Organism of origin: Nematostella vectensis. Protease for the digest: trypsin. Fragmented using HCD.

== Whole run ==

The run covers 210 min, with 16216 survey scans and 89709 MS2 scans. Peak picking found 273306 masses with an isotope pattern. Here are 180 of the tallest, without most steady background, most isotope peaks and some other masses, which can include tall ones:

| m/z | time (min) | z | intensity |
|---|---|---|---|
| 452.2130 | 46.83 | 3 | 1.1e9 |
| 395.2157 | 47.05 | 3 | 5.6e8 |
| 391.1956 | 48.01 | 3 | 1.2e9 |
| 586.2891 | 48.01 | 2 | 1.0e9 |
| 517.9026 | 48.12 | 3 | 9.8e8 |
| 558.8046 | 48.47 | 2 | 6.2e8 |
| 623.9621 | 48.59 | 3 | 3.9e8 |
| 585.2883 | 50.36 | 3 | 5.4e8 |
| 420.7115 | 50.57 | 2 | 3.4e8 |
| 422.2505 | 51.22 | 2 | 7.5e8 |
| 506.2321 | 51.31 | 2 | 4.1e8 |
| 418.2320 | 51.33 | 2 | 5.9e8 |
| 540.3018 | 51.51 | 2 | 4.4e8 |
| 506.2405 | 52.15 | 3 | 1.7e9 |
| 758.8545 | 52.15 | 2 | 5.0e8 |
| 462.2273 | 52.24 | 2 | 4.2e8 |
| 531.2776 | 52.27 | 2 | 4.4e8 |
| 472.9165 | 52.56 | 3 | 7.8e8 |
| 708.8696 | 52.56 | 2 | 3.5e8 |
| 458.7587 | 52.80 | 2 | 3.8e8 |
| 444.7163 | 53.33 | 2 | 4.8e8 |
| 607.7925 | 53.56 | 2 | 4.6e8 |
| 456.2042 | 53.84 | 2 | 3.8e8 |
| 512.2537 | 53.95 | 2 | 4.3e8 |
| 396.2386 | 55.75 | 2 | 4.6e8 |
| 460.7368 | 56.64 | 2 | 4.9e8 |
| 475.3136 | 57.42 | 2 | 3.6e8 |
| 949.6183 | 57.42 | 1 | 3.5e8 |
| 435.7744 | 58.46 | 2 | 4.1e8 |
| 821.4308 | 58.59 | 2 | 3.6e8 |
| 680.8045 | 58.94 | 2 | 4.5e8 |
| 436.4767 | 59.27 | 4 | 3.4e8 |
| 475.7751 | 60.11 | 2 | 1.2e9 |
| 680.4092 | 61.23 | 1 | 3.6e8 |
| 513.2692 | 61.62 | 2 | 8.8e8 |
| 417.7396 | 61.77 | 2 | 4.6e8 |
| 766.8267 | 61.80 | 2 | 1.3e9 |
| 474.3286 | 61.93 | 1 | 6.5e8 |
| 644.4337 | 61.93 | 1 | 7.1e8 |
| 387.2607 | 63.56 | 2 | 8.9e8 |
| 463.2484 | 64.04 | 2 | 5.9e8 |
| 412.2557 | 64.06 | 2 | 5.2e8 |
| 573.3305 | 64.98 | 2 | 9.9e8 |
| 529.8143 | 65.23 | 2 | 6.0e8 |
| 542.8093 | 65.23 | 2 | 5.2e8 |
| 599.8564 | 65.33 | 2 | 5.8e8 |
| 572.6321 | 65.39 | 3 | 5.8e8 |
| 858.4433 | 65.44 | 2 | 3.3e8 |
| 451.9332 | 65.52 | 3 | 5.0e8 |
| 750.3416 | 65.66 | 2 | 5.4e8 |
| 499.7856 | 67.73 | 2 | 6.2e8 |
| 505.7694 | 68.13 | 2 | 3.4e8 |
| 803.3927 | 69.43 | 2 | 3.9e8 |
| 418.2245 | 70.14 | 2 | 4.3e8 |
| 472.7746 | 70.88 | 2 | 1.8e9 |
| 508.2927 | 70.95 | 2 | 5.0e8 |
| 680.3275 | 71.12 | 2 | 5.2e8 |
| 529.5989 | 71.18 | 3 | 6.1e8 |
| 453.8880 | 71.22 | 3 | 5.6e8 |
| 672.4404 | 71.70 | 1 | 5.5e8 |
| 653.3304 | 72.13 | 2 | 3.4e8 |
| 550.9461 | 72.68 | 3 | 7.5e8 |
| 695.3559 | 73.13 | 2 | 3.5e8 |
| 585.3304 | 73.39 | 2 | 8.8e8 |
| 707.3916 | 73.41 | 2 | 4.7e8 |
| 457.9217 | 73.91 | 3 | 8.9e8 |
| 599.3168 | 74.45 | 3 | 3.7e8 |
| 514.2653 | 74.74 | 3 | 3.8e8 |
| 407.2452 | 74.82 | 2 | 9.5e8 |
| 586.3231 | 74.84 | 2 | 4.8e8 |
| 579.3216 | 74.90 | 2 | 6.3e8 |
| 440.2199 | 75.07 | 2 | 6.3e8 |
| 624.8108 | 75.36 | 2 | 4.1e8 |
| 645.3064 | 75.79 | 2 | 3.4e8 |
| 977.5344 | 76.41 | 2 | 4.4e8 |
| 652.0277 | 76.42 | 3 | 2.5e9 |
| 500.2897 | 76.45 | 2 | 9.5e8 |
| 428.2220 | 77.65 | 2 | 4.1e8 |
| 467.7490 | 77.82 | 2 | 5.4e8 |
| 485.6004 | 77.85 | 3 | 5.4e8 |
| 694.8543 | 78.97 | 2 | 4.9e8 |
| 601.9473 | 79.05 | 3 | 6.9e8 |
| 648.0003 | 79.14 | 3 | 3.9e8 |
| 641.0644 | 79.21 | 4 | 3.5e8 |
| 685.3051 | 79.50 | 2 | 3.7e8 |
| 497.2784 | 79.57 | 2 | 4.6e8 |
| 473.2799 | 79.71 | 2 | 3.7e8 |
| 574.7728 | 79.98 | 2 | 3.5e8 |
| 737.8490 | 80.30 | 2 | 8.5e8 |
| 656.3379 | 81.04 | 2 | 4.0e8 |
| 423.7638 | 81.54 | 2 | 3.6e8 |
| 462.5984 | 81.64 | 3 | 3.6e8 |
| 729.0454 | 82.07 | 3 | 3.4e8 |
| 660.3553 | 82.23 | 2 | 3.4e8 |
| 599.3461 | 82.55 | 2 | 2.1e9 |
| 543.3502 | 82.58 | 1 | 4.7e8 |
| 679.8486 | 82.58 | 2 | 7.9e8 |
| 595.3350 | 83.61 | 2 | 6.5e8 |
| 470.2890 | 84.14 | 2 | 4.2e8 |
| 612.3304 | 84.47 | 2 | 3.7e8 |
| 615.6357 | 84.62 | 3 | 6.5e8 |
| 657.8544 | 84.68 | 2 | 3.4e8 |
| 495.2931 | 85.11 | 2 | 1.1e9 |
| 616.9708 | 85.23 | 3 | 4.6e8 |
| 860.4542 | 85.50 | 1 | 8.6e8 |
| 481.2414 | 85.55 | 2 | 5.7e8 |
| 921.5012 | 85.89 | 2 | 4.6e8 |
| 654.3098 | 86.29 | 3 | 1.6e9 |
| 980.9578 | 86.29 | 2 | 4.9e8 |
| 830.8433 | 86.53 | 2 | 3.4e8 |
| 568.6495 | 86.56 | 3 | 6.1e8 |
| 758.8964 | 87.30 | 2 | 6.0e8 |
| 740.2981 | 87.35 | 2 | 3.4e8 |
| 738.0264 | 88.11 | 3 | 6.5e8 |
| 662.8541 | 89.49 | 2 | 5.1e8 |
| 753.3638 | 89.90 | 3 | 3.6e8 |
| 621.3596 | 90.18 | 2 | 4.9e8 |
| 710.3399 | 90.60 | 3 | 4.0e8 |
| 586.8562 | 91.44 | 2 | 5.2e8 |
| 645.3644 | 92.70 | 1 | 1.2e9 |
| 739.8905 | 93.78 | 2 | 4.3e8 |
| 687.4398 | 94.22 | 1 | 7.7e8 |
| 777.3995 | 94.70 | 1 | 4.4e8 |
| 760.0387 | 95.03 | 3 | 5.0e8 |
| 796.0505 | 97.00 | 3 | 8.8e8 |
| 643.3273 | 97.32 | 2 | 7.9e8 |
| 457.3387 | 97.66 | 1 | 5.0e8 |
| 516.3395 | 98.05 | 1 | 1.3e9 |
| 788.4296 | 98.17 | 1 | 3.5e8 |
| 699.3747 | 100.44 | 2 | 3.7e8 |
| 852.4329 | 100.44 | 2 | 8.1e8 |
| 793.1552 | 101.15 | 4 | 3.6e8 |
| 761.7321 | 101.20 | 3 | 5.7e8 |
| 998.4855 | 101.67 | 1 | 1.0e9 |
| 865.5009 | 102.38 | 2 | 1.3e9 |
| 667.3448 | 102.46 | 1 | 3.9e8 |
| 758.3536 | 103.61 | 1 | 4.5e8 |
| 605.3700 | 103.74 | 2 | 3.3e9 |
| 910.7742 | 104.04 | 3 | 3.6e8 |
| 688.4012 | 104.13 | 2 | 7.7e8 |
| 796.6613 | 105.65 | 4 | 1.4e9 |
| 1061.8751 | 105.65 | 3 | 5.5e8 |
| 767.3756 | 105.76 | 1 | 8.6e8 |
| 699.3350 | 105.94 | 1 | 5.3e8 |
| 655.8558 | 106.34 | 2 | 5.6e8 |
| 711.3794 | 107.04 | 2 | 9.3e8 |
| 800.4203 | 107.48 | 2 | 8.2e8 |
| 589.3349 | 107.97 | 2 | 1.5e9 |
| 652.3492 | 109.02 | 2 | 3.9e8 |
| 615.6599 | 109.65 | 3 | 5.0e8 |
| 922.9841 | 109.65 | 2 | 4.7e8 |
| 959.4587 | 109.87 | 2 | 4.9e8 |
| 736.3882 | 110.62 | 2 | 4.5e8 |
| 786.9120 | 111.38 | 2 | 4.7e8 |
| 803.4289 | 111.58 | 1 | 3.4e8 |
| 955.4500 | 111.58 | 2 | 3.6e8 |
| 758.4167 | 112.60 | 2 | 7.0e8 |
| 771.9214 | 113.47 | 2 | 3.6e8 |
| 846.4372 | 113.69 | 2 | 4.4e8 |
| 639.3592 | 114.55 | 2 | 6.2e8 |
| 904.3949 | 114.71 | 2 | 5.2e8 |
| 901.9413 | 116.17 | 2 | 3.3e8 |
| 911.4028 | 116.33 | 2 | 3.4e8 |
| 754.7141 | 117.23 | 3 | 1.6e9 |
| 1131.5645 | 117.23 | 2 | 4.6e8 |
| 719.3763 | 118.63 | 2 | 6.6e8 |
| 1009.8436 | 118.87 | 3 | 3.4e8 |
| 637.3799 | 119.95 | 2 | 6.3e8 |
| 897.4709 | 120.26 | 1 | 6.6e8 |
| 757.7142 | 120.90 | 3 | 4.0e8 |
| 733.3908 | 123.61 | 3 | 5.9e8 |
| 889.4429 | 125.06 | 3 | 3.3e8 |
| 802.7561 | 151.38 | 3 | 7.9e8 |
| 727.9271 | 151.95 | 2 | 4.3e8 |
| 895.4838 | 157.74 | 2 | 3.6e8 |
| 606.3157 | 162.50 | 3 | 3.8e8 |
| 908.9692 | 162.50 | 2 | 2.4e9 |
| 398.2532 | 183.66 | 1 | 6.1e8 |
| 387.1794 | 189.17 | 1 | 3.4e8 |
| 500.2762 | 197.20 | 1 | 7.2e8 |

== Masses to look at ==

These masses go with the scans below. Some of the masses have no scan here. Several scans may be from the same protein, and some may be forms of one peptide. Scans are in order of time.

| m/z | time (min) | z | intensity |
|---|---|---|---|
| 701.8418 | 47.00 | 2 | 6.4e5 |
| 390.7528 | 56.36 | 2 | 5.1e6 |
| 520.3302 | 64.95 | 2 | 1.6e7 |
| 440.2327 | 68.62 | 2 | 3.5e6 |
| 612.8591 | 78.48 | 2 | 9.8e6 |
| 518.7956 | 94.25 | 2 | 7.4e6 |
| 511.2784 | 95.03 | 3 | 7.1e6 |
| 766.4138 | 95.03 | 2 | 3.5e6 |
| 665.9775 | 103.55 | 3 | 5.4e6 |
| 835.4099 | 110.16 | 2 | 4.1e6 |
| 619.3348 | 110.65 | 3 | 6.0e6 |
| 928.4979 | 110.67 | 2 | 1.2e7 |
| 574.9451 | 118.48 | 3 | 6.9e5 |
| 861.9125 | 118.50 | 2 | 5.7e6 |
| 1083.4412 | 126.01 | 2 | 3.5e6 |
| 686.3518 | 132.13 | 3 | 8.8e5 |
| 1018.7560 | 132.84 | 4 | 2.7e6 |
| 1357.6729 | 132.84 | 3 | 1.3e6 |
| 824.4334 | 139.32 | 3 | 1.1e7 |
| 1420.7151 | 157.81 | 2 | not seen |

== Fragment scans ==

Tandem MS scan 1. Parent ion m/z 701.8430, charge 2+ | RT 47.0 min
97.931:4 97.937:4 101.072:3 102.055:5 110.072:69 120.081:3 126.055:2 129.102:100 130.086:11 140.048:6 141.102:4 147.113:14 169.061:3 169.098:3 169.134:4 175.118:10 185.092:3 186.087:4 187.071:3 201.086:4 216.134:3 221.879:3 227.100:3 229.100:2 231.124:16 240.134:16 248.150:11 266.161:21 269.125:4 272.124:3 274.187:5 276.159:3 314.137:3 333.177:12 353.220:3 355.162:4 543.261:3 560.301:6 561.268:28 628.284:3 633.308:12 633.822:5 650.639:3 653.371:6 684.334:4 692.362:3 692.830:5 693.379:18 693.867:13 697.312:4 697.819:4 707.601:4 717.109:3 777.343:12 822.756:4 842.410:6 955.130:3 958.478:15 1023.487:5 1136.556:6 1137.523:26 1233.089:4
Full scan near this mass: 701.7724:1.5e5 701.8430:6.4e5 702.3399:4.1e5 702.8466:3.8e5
Proposed peptide: HKNFVSEPMGEK, 99%
Labelled peaks:
Imm-E: 102.055
Imm-H: 110.072
Imm-F: 120.081
y1-18: 129.102
y1-17: 130.086
y1: 147.113
GE-18 internal: 169.061
GE internal: 187.071
EP internal: 227.100
PM internal: 229.100
b2-18: 248.150
b2: 266.161
y2: 276.159
y3: 333.177
y5-18: 543.261
y5: 561.268
y11^2+: 633.308
prec-18^2+: 692.830
y7: 777.343
b7: 842.410
y9: 1023.487
y10: 1137.523

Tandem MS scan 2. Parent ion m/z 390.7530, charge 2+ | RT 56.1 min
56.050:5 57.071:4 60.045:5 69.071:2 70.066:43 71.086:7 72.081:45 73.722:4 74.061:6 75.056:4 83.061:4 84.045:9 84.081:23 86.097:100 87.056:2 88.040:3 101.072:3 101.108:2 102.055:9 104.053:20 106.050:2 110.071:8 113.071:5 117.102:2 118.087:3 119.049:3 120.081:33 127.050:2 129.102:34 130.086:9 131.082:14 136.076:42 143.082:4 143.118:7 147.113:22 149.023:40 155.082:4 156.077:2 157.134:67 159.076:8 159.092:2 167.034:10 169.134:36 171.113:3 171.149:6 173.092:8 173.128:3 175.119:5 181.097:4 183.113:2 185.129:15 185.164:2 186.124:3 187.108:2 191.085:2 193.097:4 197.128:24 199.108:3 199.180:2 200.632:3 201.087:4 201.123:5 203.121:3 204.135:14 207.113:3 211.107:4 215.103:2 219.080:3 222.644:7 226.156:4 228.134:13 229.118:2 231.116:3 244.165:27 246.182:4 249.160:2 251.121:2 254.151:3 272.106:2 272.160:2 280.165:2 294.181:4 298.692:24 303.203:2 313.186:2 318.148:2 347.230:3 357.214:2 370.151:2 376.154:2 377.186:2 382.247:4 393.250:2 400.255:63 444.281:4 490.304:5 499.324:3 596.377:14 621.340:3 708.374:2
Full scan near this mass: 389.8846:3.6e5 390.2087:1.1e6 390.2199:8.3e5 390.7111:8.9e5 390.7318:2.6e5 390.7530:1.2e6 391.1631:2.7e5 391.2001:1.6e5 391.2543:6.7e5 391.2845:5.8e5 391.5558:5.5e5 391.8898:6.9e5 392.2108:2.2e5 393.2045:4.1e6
Proposed peptide: ALPVPVGK, 99%
Labelled peaks:
Imm-P: 70.066
Imm-V: 72.081
Imm-K-17: 84.081
Imm-L/I: 86.097
Imm-K: 101.108
y1-18: 129.102
y1-17: 130.086
y1: 147.113
a2: 157.134
PV-28 internal: 169.134
b2: 185.129
y2-18: 186.124
y2-17: 187.108
PV internal: 197.128
y4^2+: 200.632
y2: 204.135
PVG internal: 254.151
PVP internal: 294.181
y6^2+: 298.692
y3: 303.203
y4-18: 382.247
PVPV internal: 393.250
y4: 400.255
y5: 499.324
y6: 596.377

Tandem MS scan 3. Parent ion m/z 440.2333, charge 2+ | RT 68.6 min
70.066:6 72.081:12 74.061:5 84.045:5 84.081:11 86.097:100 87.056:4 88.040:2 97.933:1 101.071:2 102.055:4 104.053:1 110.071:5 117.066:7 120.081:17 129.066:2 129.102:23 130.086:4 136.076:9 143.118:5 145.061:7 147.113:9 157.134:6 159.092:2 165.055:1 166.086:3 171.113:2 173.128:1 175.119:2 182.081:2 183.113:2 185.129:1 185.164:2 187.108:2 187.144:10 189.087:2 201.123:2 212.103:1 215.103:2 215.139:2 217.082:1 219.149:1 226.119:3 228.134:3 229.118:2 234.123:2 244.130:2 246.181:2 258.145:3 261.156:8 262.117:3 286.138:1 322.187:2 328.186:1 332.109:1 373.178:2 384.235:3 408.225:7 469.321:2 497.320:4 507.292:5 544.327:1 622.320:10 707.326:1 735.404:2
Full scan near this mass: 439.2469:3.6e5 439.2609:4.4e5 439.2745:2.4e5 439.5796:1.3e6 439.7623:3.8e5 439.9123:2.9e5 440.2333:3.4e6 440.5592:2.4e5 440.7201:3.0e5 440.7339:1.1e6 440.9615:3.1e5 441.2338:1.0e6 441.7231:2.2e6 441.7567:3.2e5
Proposed peptide: SGLDVFNK, 99%
Labelled peaks:
Imm-V: 72.081
Imm-K-17: 84.081
Imm-L/I: 86.097
Imm-N: 87.056
Imm-D: 88.040
a2: 117.066
Imm-F: 120.081
y1-18: 129.102
y1-17: 130.086
GL-28 internal: 143.118
b2: 145.061
y1: 147.113
GL internal: 171.113
DV-28 internal: 187.108
LD-28 internal: 201.123
DV internal: 215.103
LD internal: 229.118
FN-28 internal: 234.123
y2-17: 244.130
b3: 258.145
y2: 261.156
FN internal: 262.117
GLD internal: 286.138
LDV internal: 328.186
y3: 408.225
y4: 507.292
y5: 622.320
y6: 735.404

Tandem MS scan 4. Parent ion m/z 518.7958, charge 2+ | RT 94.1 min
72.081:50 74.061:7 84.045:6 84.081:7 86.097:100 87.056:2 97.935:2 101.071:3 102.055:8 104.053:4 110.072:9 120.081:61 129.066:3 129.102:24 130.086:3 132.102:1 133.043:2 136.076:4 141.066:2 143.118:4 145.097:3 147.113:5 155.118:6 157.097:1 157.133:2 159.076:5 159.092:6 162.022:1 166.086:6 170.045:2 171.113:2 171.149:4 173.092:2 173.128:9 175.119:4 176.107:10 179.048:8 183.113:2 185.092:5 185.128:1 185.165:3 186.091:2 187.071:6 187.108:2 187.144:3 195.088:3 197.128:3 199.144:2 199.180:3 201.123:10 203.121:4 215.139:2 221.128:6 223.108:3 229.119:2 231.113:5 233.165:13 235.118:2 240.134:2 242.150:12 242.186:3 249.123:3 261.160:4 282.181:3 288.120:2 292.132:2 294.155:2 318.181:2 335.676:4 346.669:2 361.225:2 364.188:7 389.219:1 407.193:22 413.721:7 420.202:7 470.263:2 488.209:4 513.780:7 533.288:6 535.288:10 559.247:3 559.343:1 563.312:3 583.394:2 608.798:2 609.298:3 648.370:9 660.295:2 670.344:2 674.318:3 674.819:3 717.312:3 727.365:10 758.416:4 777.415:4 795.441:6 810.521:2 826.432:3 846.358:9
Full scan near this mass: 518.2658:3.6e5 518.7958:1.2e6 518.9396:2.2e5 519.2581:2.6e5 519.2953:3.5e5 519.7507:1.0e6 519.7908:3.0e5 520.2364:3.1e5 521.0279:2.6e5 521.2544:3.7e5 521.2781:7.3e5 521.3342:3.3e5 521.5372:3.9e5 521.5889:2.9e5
Proposed peptide: AGLFLKPSGF, 85%
Labelled peaks:
Imm-K-17: 84.081
Imm-L/I: 86.097
a2: 101.071
Imm-F: 120.081
b2: 129.066
y1: 166.086
y2: 223.108
b3: 242.150
y3-18: 292.132
GLF internal: 318.181
a4: 361.225
b4: 389.219
y4: 407.193
y5: 535.288
y6: 648.370
y7: 795.441

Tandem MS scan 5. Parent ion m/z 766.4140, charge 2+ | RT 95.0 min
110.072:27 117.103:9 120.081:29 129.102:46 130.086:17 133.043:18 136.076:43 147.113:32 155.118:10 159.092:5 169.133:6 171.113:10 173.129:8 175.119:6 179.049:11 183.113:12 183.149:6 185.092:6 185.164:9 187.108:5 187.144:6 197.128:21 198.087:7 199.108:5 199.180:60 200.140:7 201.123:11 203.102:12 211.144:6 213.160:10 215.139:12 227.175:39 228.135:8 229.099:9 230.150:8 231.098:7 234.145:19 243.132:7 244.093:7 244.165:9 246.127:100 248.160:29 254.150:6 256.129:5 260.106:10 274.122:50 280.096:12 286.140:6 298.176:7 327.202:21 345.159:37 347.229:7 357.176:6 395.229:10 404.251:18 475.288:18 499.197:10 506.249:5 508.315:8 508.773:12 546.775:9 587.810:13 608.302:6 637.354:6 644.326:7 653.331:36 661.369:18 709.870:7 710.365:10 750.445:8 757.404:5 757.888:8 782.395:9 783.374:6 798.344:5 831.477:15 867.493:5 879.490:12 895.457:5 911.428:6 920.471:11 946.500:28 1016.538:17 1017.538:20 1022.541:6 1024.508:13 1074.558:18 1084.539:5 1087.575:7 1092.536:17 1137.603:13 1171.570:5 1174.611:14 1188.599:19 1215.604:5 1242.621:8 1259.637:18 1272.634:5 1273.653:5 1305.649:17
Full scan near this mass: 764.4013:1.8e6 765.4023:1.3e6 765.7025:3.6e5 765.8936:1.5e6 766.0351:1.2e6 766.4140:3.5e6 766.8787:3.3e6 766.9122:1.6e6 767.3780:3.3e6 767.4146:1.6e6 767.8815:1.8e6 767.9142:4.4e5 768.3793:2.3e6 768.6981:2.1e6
Proposed peptide: LIMSAHELELFTK, 99%
Labelled peaks:
Imm-H: 110.072
Imm-F: 120.081
y1-18: 129.102
y1-17: 130.086
y1: 147.113
a2: 199.180
b2: 227.175
y2-18: 230.150
y2: 248.160
y3: 395.229
y4: 508.315
y8^2+: 508.773
y10^2+: 587.810
y5: 637.354
y11-18^2+: 644.326
y12^2+: 709.870
y6: 750.445
prec-18^2+: 757.404
b7: 782.395
y7: 879.490
y8: 1016.538
y8 isotope: 1017.538
b9: 1024.508
y9: 1087.575
b10: 1137.603
y10: 1174.611
y11: 1305.649

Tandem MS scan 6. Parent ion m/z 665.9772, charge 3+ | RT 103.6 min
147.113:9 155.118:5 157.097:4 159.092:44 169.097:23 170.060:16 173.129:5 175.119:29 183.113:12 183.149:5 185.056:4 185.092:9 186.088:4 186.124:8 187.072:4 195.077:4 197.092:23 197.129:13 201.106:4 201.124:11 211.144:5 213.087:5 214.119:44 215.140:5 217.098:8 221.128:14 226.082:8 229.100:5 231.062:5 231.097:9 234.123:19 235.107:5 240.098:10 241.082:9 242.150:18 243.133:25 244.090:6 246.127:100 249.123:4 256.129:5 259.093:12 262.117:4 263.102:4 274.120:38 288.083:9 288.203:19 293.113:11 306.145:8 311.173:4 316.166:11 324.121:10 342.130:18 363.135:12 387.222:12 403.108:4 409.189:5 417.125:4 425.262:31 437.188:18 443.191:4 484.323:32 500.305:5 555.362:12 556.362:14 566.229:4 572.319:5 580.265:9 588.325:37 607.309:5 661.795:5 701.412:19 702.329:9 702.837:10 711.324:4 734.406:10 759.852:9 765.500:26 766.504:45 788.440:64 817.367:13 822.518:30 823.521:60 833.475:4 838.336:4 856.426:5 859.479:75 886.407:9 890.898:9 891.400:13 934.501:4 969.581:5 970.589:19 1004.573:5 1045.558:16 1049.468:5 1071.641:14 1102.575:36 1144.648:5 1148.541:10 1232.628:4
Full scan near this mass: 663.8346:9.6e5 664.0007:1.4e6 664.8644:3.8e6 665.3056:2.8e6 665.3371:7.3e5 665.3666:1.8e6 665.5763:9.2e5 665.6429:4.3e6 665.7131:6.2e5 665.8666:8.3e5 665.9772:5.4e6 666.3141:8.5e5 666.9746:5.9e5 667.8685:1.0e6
Proposed peptide: VNFDDGDEGWASLYHIR as its M+2 isotope, 99%
Labelled peaks:
Imm-W: 159.092
y1: 175.119
a2: 186.124
b2-17: 197.092
b2: 214.119
DDG internal: 288.083
y2: 288.203
DDGD internal: 403.108
DGDE internal: 417.125
y3: 425.262
y4: 588.325
y10-18^2+: 607.309
y5: 701.412
y13^2+: 759.852
y6: 788.440
y14^2+: 817.367
y7: 859.479
y15^2+: 890.898
y15^2+ isotope: 891.400
y8: 1045.558
y9: 1102.575

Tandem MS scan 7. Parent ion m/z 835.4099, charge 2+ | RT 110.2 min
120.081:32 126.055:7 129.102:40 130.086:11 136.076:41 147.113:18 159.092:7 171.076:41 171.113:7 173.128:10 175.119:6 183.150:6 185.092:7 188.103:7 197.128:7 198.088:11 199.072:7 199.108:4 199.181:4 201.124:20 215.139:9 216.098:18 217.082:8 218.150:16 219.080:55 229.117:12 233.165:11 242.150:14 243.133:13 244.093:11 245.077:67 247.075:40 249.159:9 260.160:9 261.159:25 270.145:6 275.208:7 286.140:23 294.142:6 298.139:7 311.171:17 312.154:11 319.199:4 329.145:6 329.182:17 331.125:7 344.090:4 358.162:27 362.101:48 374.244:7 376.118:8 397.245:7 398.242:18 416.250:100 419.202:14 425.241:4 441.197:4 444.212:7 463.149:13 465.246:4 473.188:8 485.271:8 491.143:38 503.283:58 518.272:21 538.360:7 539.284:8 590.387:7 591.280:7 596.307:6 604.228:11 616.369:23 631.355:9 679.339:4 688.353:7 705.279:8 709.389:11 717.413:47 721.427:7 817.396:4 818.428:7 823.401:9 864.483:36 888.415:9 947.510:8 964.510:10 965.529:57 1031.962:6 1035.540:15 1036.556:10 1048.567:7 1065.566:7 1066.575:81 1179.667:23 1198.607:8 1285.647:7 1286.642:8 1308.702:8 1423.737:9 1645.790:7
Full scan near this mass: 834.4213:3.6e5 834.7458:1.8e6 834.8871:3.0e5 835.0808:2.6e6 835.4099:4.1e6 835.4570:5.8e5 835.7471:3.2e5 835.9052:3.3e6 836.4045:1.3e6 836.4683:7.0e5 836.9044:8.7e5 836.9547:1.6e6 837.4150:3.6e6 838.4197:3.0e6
Proposed peptide: DMDELTTFTLSPTAK, 90%
Labelled peaks:
Imm-F: 120.081
y1-18: 129.102
y1-17: 130.086
y1: 147.113
PT-28 internal: 171.113
SP internal: 185.092
LT-18 internal: 197.128
PT internal: 199.108
y2-17: 201.124
LT internal: 215.139
DE-28 internal: 217.082
y2: 218.150
a2: 219.080
EL internal: 243.133
DE internal: 245.077
b2: 247.075
PTA internal: 270.145
SPT internal: 286.140
y3: 319.199
b3-18: 344.090
DEL internal: 358.162
b3: 362.101
MDE internal: 376.118
y4-18: 398.242
y4: 416.250
a4: 463.149
y5-18: 485.271
b4: 491.143
y5: 503.283
b5: 604.228
y6: 616.369
b6: 705.279
y7: 717.413
y8: 864.483
y9-18: 947.510
y9: 965.529
y10-18: 1048.567
y10: 1066.575
y11: 1179.667
y12: 1308.702
y13: 1423.737

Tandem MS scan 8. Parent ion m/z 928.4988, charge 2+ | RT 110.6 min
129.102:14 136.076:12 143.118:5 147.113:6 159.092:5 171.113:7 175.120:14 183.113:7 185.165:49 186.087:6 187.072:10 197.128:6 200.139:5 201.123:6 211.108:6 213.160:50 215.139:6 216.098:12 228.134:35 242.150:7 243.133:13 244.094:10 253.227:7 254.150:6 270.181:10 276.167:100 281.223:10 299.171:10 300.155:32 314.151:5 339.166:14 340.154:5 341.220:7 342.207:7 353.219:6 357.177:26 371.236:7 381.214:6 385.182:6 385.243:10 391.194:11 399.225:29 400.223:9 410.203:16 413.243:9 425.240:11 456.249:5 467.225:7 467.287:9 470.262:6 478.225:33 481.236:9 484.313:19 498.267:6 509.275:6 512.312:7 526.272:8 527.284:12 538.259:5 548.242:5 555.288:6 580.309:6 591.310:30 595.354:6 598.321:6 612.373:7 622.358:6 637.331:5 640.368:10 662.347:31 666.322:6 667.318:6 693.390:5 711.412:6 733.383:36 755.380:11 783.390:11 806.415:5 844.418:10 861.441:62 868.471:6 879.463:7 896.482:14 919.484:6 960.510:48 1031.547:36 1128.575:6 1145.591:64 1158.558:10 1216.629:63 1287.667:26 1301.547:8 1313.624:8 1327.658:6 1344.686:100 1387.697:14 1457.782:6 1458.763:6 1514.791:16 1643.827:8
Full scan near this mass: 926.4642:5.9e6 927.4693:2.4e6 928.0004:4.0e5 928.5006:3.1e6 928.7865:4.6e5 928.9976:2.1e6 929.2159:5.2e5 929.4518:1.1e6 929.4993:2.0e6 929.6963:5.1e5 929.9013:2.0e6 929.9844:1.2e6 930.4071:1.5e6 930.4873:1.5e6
Proposed peptide: VLEGLGAANAVQAALSDTR, 99%
Labelled peaks:
GL-28 internal: 143.118
GL internal: 171.113
y1: 175.120
LS-18 internal: 183.113
a2: 185.165
AN internal: 186.087
EG internal: 187.072
VQ-28 internal: 200.139
LS internal: 201.123
b2: 213.160
LE-28 internal: 215.139
VQ internal: 228.134
LGA internal: 242.150
LE internal: 243.133
y2: 276.167
AVQ internal: 299.171
LEG internal: 300.155
EGLG internal: 357.177
b4-18: 381.214
y3: 391.194
b4: 399.225
LEGL internal: 413.243
y4: 478.225
a5: 484.313
b5: 512.312
y5: 591.310
a7: 612.373
b7-18: 622.358
b7: 640.368
y6: 662.347
b8-18: 693.390
y7: 733.383
y8-17: 844.418
y8: 861.441
b10-17: 879.463
b10: 896.482
prec-18^2+: 919.484
y9: 960.510
y10: 1031.547
y11-17: 1128.575
y11: 1145.591
y12: 1216.629
y13: 1287.667
y14-17: 1327.658
y14: 1344.686
y15: 1457.782
y16: 1514.791
y17: 1643.827

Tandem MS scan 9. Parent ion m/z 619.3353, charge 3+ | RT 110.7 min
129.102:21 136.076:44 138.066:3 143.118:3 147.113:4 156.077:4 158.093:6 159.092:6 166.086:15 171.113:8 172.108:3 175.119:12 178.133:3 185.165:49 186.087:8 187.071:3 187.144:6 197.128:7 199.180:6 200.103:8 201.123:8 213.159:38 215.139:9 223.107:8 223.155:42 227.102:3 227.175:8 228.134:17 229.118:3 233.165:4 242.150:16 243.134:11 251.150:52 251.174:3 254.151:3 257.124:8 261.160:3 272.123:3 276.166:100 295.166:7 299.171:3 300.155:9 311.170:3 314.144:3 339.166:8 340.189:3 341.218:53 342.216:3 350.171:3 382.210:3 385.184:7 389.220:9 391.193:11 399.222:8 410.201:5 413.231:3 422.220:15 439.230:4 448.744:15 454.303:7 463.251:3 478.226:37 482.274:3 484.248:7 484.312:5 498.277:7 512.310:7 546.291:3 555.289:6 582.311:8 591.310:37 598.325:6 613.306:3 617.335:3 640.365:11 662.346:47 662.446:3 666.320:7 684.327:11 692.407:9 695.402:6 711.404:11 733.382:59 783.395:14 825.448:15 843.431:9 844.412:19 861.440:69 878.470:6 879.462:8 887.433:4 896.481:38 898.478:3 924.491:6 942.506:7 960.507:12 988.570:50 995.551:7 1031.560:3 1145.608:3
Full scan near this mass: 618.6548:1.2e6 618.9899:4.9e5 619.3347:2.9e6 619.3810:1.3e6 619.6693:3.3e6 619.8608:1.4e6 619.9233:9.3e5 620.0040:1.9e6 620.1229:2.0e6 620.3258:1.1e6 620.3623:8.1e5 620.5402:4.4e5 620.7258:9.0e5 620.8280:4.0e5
Same neutral mass as scan 8, in a different charge state and at about the same time. Recurring here: scan 8's y2, y3, y4, y5, y6, y7, y8 and y9.
Proposed peptide: VLEGLGAANAVQAALSDTR, 99%
Labelled peaks:
GL-28 internal: 143.118
y1-17: 158.093
GL internal: 171.113
QA-28 internal: 172.108
y1: 175.119
a2: 185.165
AN internal: 186.087
EG internal: 187.071
QA internal: 200.103
LS internal: 201.123
b2: 213.159
LE-28 internal: 215.139
VQ internal: 228.134
LGA internal: 242.150
LE internal: 243.134
AAN internal: 257.124
y2: 276.166
AVQ internal: 299.171
LEG internal: 300.155
GAAN internal: 314.144
y3: 391.193
b4: 399.222
y8-18^2+: 422.220
y4: 478.226
a5: 484.312
b5: 512.310
y5: 591.310
b7: 640.365
y6: 662.346
b8: 711.404
y7: 733.382
b9: 825.448
y8-18: 843.431
y8-17: 844.412
y8: 861.440
b10-18: 878.470
b10-17: 879.462
b10: 896.481
y9-18: 942.506
y9: 960.507
b11: 995.551

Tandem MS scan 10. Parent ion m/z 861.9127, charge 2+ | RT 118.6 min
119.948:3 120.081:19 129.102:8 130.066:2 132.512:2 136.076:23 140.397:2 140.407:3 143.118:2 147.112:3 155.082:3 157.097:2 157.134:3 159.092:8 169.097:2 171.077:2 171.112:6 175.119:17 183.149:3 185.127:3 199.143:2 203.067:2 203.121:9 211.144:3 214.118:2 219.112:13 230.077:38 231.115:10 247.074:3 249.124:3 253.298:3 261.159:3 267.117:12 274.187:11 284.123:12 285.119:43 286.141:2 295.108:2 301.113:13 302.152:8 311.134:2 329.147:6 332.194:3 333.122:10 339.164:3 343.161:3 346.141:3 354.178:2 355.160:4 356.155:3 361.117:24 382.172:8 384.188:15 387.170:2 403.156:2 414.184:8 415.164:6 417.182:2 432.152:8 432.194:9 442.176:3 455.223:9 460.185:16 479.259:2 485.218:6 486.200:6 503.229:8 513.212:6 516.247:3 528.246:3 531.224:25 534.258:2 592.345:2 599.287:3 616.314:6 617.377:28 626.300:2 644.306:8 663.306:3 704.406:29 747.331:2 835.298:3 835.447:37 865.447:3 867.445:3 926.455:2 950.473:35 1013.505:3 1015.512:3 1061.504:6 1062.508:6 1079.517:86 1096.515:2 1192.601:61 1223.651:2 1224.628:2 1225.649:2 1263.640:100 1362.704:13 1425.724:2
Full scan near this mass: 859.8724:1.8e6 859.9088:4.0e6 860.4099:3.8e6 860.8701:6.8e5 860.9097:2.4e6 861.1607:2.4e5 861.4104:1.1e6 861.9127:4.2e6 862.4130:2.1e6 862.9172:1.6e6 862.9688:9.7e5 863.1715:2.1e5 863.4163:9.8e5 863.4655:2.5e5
Proposed peptide: GGDMVAIEDMSPFVVR, 99%
Labelled peaks:
Imm-F: 120.081
VA-28 internal: 143.118
AI-28 internal: 157.134
VA internal: 171.112
y1: 175.119
AI internal: 185.127
VV internal: 199.143
MV-28 internal: 203.121
b3: 230.077
MV internal: 231.115
DM internal: 247.074
y2: 274.187
MVA internal: 302.152
a4: 333.122
DMV internal: 346.141
b4: 361.117
DMVA internal: 417.182
b5-18: 442.176
b5: 460.185
a6: 503.229
b6-18: 513.212
b6: 531.224
a7: 616.314
y5: 617.377
b7-18: 626.300
b7: 644.306
y6: 704.406
y7: 835.447
y8: 950.473
y9-18: 1061.504
y9-18 isotope: 1062.508
y9: 1079.517
y10: 1192.601
y11: 1263.640
y12: 1362.704

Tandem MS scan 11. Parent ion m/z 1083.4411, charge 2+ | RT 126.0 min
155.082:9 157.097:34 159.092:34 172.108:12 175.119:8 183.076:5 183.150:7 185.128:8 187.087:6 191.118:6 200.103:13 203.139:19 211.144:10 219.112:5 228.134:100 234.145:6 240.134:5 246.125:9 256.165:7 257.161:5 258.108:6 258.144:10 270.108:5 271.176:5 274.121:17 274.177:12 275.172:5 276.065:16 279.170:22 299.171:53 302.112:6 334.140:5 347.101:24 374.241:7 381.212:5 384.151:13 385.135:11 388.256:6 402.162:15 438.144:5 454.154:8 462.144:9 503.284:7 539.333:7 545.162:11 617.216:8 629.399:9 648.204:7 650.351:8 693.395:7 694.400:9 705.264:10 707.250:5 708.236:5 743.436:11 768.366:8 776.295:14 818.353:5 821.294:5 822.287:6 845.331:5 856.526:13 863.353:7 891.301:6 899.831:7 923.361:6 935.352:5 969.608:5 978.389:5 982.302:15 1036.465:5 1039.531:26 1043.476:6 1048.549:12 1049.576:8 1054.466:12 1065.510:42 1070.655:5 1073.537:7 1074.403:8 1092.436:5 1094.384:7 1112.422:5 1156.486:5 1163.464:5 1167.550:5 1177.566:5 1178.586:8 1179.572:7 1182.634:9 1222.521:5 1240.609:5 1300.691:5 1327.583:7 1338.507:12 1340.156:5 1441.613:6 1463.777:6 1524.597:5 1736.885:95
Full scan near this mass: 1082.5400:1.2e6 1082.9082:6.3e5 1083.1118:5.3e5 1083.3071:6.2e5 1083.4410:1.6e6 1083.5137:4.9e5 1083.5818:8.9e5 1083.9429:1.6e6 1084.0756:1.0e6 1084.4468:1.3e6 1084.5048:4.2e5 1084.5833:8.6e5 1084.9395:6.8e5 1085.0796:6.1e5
Proposed peptide: QASDC[+57.0215]YNC[+57.0215]LKDWC[+57.0215]N[+0.9840]AFL, 90%
Labelled peaks:
Imm-W: 159.092
a2: 172.108
b2-17: 183.076
b2: 200.103
b3-17: 270.108
y2: 279.170
N[+0.9840]AF internal: 334.140
C[+57.0215]N[+0.9840]A internal: 347.101
b4-18: 384.151
b4-17: 385.135
b4: 402.162
C[+57.0215]YN internal: 438.144
DWC[+57.0215] internal: 462.144
b5-17: 545.162
b6-18: 707.250
b6-17: 708.236
b7-18: 821.294
b14-18^2+: 899.831
b15-18^2+: 935.352
b8-17: 982.302
y8-18: 1036.465
y8: 1054.466
b9: 1112.422
y9: 1167.550
y10: 1327.583
b11-17: 1338.507
y11: 1441.613
b12-17: 1524.597

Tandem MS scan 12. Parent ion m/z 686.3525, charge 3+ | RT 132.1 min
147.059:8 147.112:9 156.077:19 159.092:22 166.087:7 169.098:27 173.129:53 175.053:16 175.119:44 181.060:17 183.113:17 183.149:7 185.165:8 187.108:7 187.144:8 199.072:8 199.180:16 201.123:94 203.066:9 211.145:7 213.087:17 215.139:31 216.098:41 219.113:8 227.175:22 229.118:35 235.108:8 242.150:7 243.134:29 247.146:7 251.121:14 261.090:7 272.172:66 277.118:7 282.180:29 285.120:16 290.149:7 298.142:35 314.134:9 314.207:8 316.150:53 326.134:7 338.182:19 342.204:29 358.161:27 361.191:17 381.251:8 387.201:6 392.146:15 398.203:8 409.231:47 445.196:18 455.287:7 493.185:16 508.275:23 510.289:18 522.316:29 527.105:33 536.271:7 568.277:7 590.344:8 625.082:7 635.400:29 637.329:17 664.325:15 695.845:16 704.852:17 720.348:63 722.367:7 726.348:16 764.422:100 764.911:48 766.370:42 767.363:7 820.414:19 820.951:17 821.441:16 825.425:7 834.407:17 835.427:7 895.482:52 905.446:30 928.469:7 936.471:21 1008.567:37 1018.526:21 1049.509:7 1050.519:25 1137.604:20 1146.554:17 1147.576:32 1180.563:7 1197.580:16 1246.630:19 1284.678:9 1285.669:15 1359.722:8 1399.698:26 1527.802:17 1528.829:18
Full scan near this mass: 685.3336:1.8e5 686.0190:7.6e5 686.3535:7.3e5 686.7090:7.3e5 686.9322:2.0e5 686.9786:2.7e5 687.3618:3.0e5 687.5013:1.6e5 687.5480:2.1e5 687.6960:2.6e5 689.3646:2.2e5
Proposed peptide: LSDIEVDFELMEIIHPR as its M+1 isotope, 99%
Labelled peaks:
a2: 173.129
y1: 175.119
b2-18: 183.113
b2: 201.123
y2: 272.172
b3-18: 298.142
b3: 316.150
IEV internal: 342.204
DIE internal: 358.161
DFE internal: 392.146
y3: 409.231
SDIE internal: 445.196
y4: 522.316
y5: 635.400
y7: 895.482
y15^2+: 928.469
y8: 1008.567
y9: 1137.604
y10: 1284.678
y11: 1399.698

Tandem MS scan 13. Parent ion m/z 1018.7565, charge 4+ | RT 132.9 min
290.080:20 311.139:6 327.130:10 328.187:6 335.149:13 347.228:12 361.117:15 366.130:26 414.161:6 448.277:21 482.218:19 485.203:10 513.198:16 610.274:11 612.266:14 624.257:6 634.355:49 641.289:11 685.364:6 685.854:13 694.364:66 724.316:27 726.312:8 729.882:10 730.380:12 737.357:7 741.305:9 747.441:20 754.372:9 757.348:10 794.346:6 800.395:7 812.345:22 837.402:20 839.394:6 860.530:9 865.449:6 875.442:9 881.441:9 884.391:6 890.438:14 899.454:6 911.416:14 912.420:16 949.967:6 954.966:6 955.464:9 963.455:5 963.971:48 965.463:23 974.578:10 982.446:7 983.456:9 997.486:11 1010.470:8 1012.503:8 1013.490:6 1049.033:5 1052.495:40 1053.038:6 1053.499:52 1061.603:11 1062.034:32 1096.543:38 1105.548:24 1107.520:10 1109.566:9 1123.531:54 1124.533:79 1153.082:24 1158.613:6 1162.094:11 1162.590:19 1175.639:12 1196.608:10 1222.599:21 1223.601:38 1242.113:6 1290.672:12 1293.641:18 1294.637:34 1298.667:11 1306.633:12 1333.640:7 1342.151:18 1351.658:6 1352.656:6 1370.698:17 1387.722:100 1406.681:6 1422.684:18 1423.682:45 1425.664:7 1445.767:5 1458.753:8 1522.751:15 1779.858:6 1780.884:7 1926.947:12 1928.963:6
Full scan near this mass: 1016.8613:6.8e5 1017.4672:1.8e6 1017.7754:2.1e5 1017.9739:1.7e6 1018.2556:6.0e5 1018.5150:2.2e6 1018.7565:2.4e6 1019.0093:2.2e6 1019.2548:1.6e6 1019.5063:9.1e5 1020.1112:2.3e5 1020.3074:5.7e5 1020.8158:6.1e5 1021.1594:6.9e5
Proposed peptide: VVEFTPFHLIDNHTEFPVSLC[+57.0215]EAPDNSNLIWTTVK as its M+2 isotope, 99%
Labelled peaks:
C[+57.0215]E internal: 290.080
PDN internal: 327.130
b3: 328.187
y3: 347.228
C[+57.0215]EA internal: 361.117
PDNS internal: 414.161
y4: 448.277
y5: 634.355
PDNSNL internal: 641.289
y12-18^2+: 685.364
y12-17^2+: 685.854
y12^2+: 694.364
y13^2+: 729.882
y13^2+ isotope: 730.380
b19^3+: 737.357
y6: 747.441
y7: 860.530
b15-18^2+: 881.441
b15^2+: 890.438
b16-18^2+: 954.966
b16-17^2+: 955.464
b16^2+: 963.971
y17-18^2+: 965.463
y8: 974.578
b17^2+: 1012.503
b18-18^2+: 1053.038
y9: 1061.603
b18^2+: 1062.034
b19-18^2+: 1096.543
b19^2+: 1105.548
b20-18^2+: 1153.082
y10-17: 1158.613
b20^2+: 1162.094
b20^2+ isotope: 1162.590
y10: 1175.639
b21^2+: 1242.113
y11: 1290.672
b11: 1298.667
b22^2+: 1306.633
b23-17^2+: 1333.640
b23^2+: 1342.151
y12-17: 1370.698
y12: 1387.722
y13: 1458.753
b15: 1779.858
b16: 1926.947

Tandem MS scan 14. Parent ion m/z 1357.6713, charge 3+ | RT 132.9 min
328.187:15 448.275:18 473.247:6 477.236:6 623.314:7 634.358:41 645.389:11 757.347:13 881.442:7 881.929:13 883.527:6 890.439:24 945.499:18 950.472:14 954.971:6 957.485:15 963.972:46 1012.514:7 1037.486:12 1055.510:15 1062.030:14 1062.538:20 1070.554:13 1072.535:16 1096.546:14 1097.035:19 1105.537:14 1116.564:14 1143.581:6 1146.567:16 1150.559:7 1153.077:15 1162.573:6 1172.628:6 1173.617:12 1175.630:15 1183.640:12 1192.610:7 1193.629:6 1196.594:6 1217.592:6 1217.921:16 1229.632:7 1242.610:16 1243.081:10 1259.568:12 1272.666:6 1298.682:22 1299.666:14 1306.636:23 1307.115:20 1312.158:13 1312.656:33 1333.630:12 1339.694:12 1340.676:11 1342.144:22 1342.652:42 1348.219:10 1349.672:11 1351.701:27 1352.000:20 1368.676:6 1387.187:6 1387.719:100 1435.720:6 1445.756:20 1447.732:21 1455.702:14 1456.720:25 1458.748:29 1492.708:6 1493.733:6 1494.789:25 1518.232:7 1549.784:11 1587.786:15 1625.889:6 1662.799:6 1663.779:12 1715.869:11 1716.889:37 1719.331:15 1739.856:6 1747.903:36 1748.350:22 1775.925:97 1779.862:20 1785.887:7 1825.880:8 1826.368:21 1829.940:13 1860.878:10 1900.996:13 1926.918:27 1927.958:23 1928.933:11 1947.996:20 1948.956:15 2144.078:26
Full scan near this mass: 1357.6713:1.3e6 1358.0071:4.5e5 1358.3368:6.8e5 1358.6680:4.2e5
Proposed peptide: VVEFTPFHLIDNHTEFPVSLC[+57.0215]EAPDNSNLIWTTVK as its M+1 isotope, 99%
Labelled peaks:
b3: 328.187
y4: 448.275
VEFT internal: 477.236
y5: 634.358
b15-18^2+: 881.442
b15-17^2+: 881.929
b15^2+: 890.439
b16-18^2+: 954.971
b8: 957.485
b16^2+: 963.972
b17^2+: 1012.514
b18^2+: 1062.030
b18^2+ isotope: 1062.538
b9: 1070.554
y19^2+: 1072.535
b19-18^2+: 1096.546
b19-17^2+: 1097.035
b19^2+: 1105.537
b20-18^2+: 1153.077
y10: 1175.630
b10: 1183.640
y11-18: 1272.666
b11: 1298.682
b22^2+: 1306.636
b23-17^2+: 1333.630
b23^2+: 1342.144
b23^2+ isotope: 1342.652
y12: 1387.719
y13: 1458.748
b13: 1549.784
y14: 1587.786
b15: 1779.862
b16: 1926.918
y33-17^2+: 1927.958
y19: 2144.078

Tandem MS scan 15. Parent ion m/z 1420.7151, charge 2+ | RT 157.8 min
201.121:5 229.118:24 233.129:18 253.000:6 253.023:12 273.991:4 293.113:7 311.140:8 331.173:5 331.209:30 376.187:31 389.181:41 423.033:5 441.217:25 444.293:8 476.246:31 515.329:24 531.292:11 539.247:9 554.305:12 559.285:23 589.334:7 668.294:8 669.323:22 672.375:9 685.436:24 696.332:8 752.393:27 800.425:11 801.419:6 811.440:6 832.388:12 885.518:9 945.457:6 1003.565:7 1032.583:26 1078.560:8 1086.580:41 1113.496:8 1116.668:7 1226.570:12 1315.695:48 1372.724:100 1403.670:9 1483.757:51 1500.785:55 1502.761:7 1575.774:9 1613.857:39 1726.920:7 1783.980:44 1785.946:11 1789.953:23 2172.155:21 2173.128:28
Proposed peptide: DLFYEPYQGLIQGPGEFAEGLALGVR as its M+1 isotope, 99%
Labelled peaks:
a2: 201.121
b2: 229.118
YE internal: 293.113
FY internal: 311.140
y3: 331.209
b3: 376.187
PYQ internal: 389.181
y4: 444.293
y5: 515.329
b4: 539.247
PYQGL internal: 559.285
b5: 668.294
PYQGLI internal: 672.375
y7: 685.436
y9: 885.518
y10: 1032.583
y21^2+: 1086.580
b9: 1113.496
b10: 1226.570
y13: 1315.695
y14: 1372.724
y15-17: 1483.757
y15: 1500.785
y16: 1613.857
y18: 1783.980
y21: 2172.155

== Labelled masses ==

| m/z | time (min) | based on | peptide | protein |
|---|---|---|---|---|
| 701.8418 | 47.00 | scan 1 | HKNFVSEPMGEK | Barrier-to-autointegration factor-like protein (A7S7R7) |
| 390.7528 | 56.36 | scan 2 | ALPVPVGK | Tudor domain-containing protein (A7SP53) |
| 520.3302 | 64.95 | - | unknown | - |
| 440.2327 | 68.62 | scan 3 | SGLDVFNK | Tudor domain-containing protein (A7SP53) |
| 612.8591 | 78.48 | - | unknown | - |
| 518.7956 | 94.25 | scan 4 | AGLFLKPSGF | Tudor domain-containing protein (A7SP53) |
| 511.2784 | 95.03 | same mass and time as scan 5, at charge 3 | LIMSAHELELFTK | Tudor domain-containing protein (A7SP53) |
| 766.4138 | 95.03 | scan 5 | LIMSAHELELFTK | Tudor domain-containing protein (A7SP53) |
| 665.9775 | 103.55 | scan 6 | VNFDDGDEGWASLYHIR as its M+2 isotope | Tudor domain-containing protein (A7SP53) |
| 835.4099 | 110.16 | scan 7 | DMDELTTFTLSPTAK | Tudor domain-containing protein (A7SP53) |
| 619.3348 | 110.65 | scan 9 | VLEGLGAANAVQAALSDTR | Tudor domain-containing protein (A7SP53) |
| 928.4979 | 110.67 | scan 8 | VLEGLGAANAVQAALSDTR | Tudor domain-containing protein (A7SP53) |
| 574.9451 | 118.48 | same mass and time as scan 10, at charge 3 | GGDMVAIEDMSPFVVR | Tudor domain-containing protein (A7SP53) |
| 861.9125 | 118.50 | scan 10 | GGDMVAIEDMSPFVVR | Tudor domain-containing protein (A7SP53) |
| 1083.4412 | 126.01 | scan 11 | QASDC[+57.0215]YNC[+57.0215]LKDWC[+57.0215]N[+0.9840]AFL | Barrier-to-autointegration factor-like protein (A7S7R7) |
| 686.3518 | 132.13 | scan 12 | LSDIEVDFELMEIIHPR as its M+1 isotope | Tudor domain-containing protein (A7SP53) |
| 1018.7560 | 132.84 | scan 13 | VVEFTPFHLIDNHTEFPVSLC[+57.0215]EAPDNSNLIWTTVK as its M+2 isotope | Tudor domain-containing protein (A7SP53) |
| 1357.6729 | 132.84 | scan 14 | VVEFTPFHLIDNHTEFPVSLC[+57.0215]EAPDNSNLIWTTVK as its M+1 isotope | Tudor domain-containing protein (A7SP53) |
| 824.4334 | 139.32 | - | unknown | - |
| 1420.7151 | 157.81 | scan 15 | DLFYEPYQGLIQGPGEFAEGLALGVR as its M+1 isotope | Tudor domain-containing protein (A7SP53) |

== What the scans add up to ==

- Scans 1 and 11: 2 peptides of Barrier-to-autointegration factor-like protein (NEMVEDRAFT_v1g167466, A7S7R7). These scans cover residues 8-19 and 74-90 of its 90 residues.
- Scans 2, 3, 4, 5, 6, 7, 8, 9, 10, 12, 13, 14 and 15: 11 peptides of Tudor domain-containing protein (NEMVEDRAFT_v1g246510, A7SP53). These scans cover residues 2034-2050, 2211-2218, 2231-2246, 2271-2278, 2405-2414, 2590-2604, 2694-2728, 3005-3021, 3037-3049, 3164-3182 and 3299-3324 of its 3755 residues.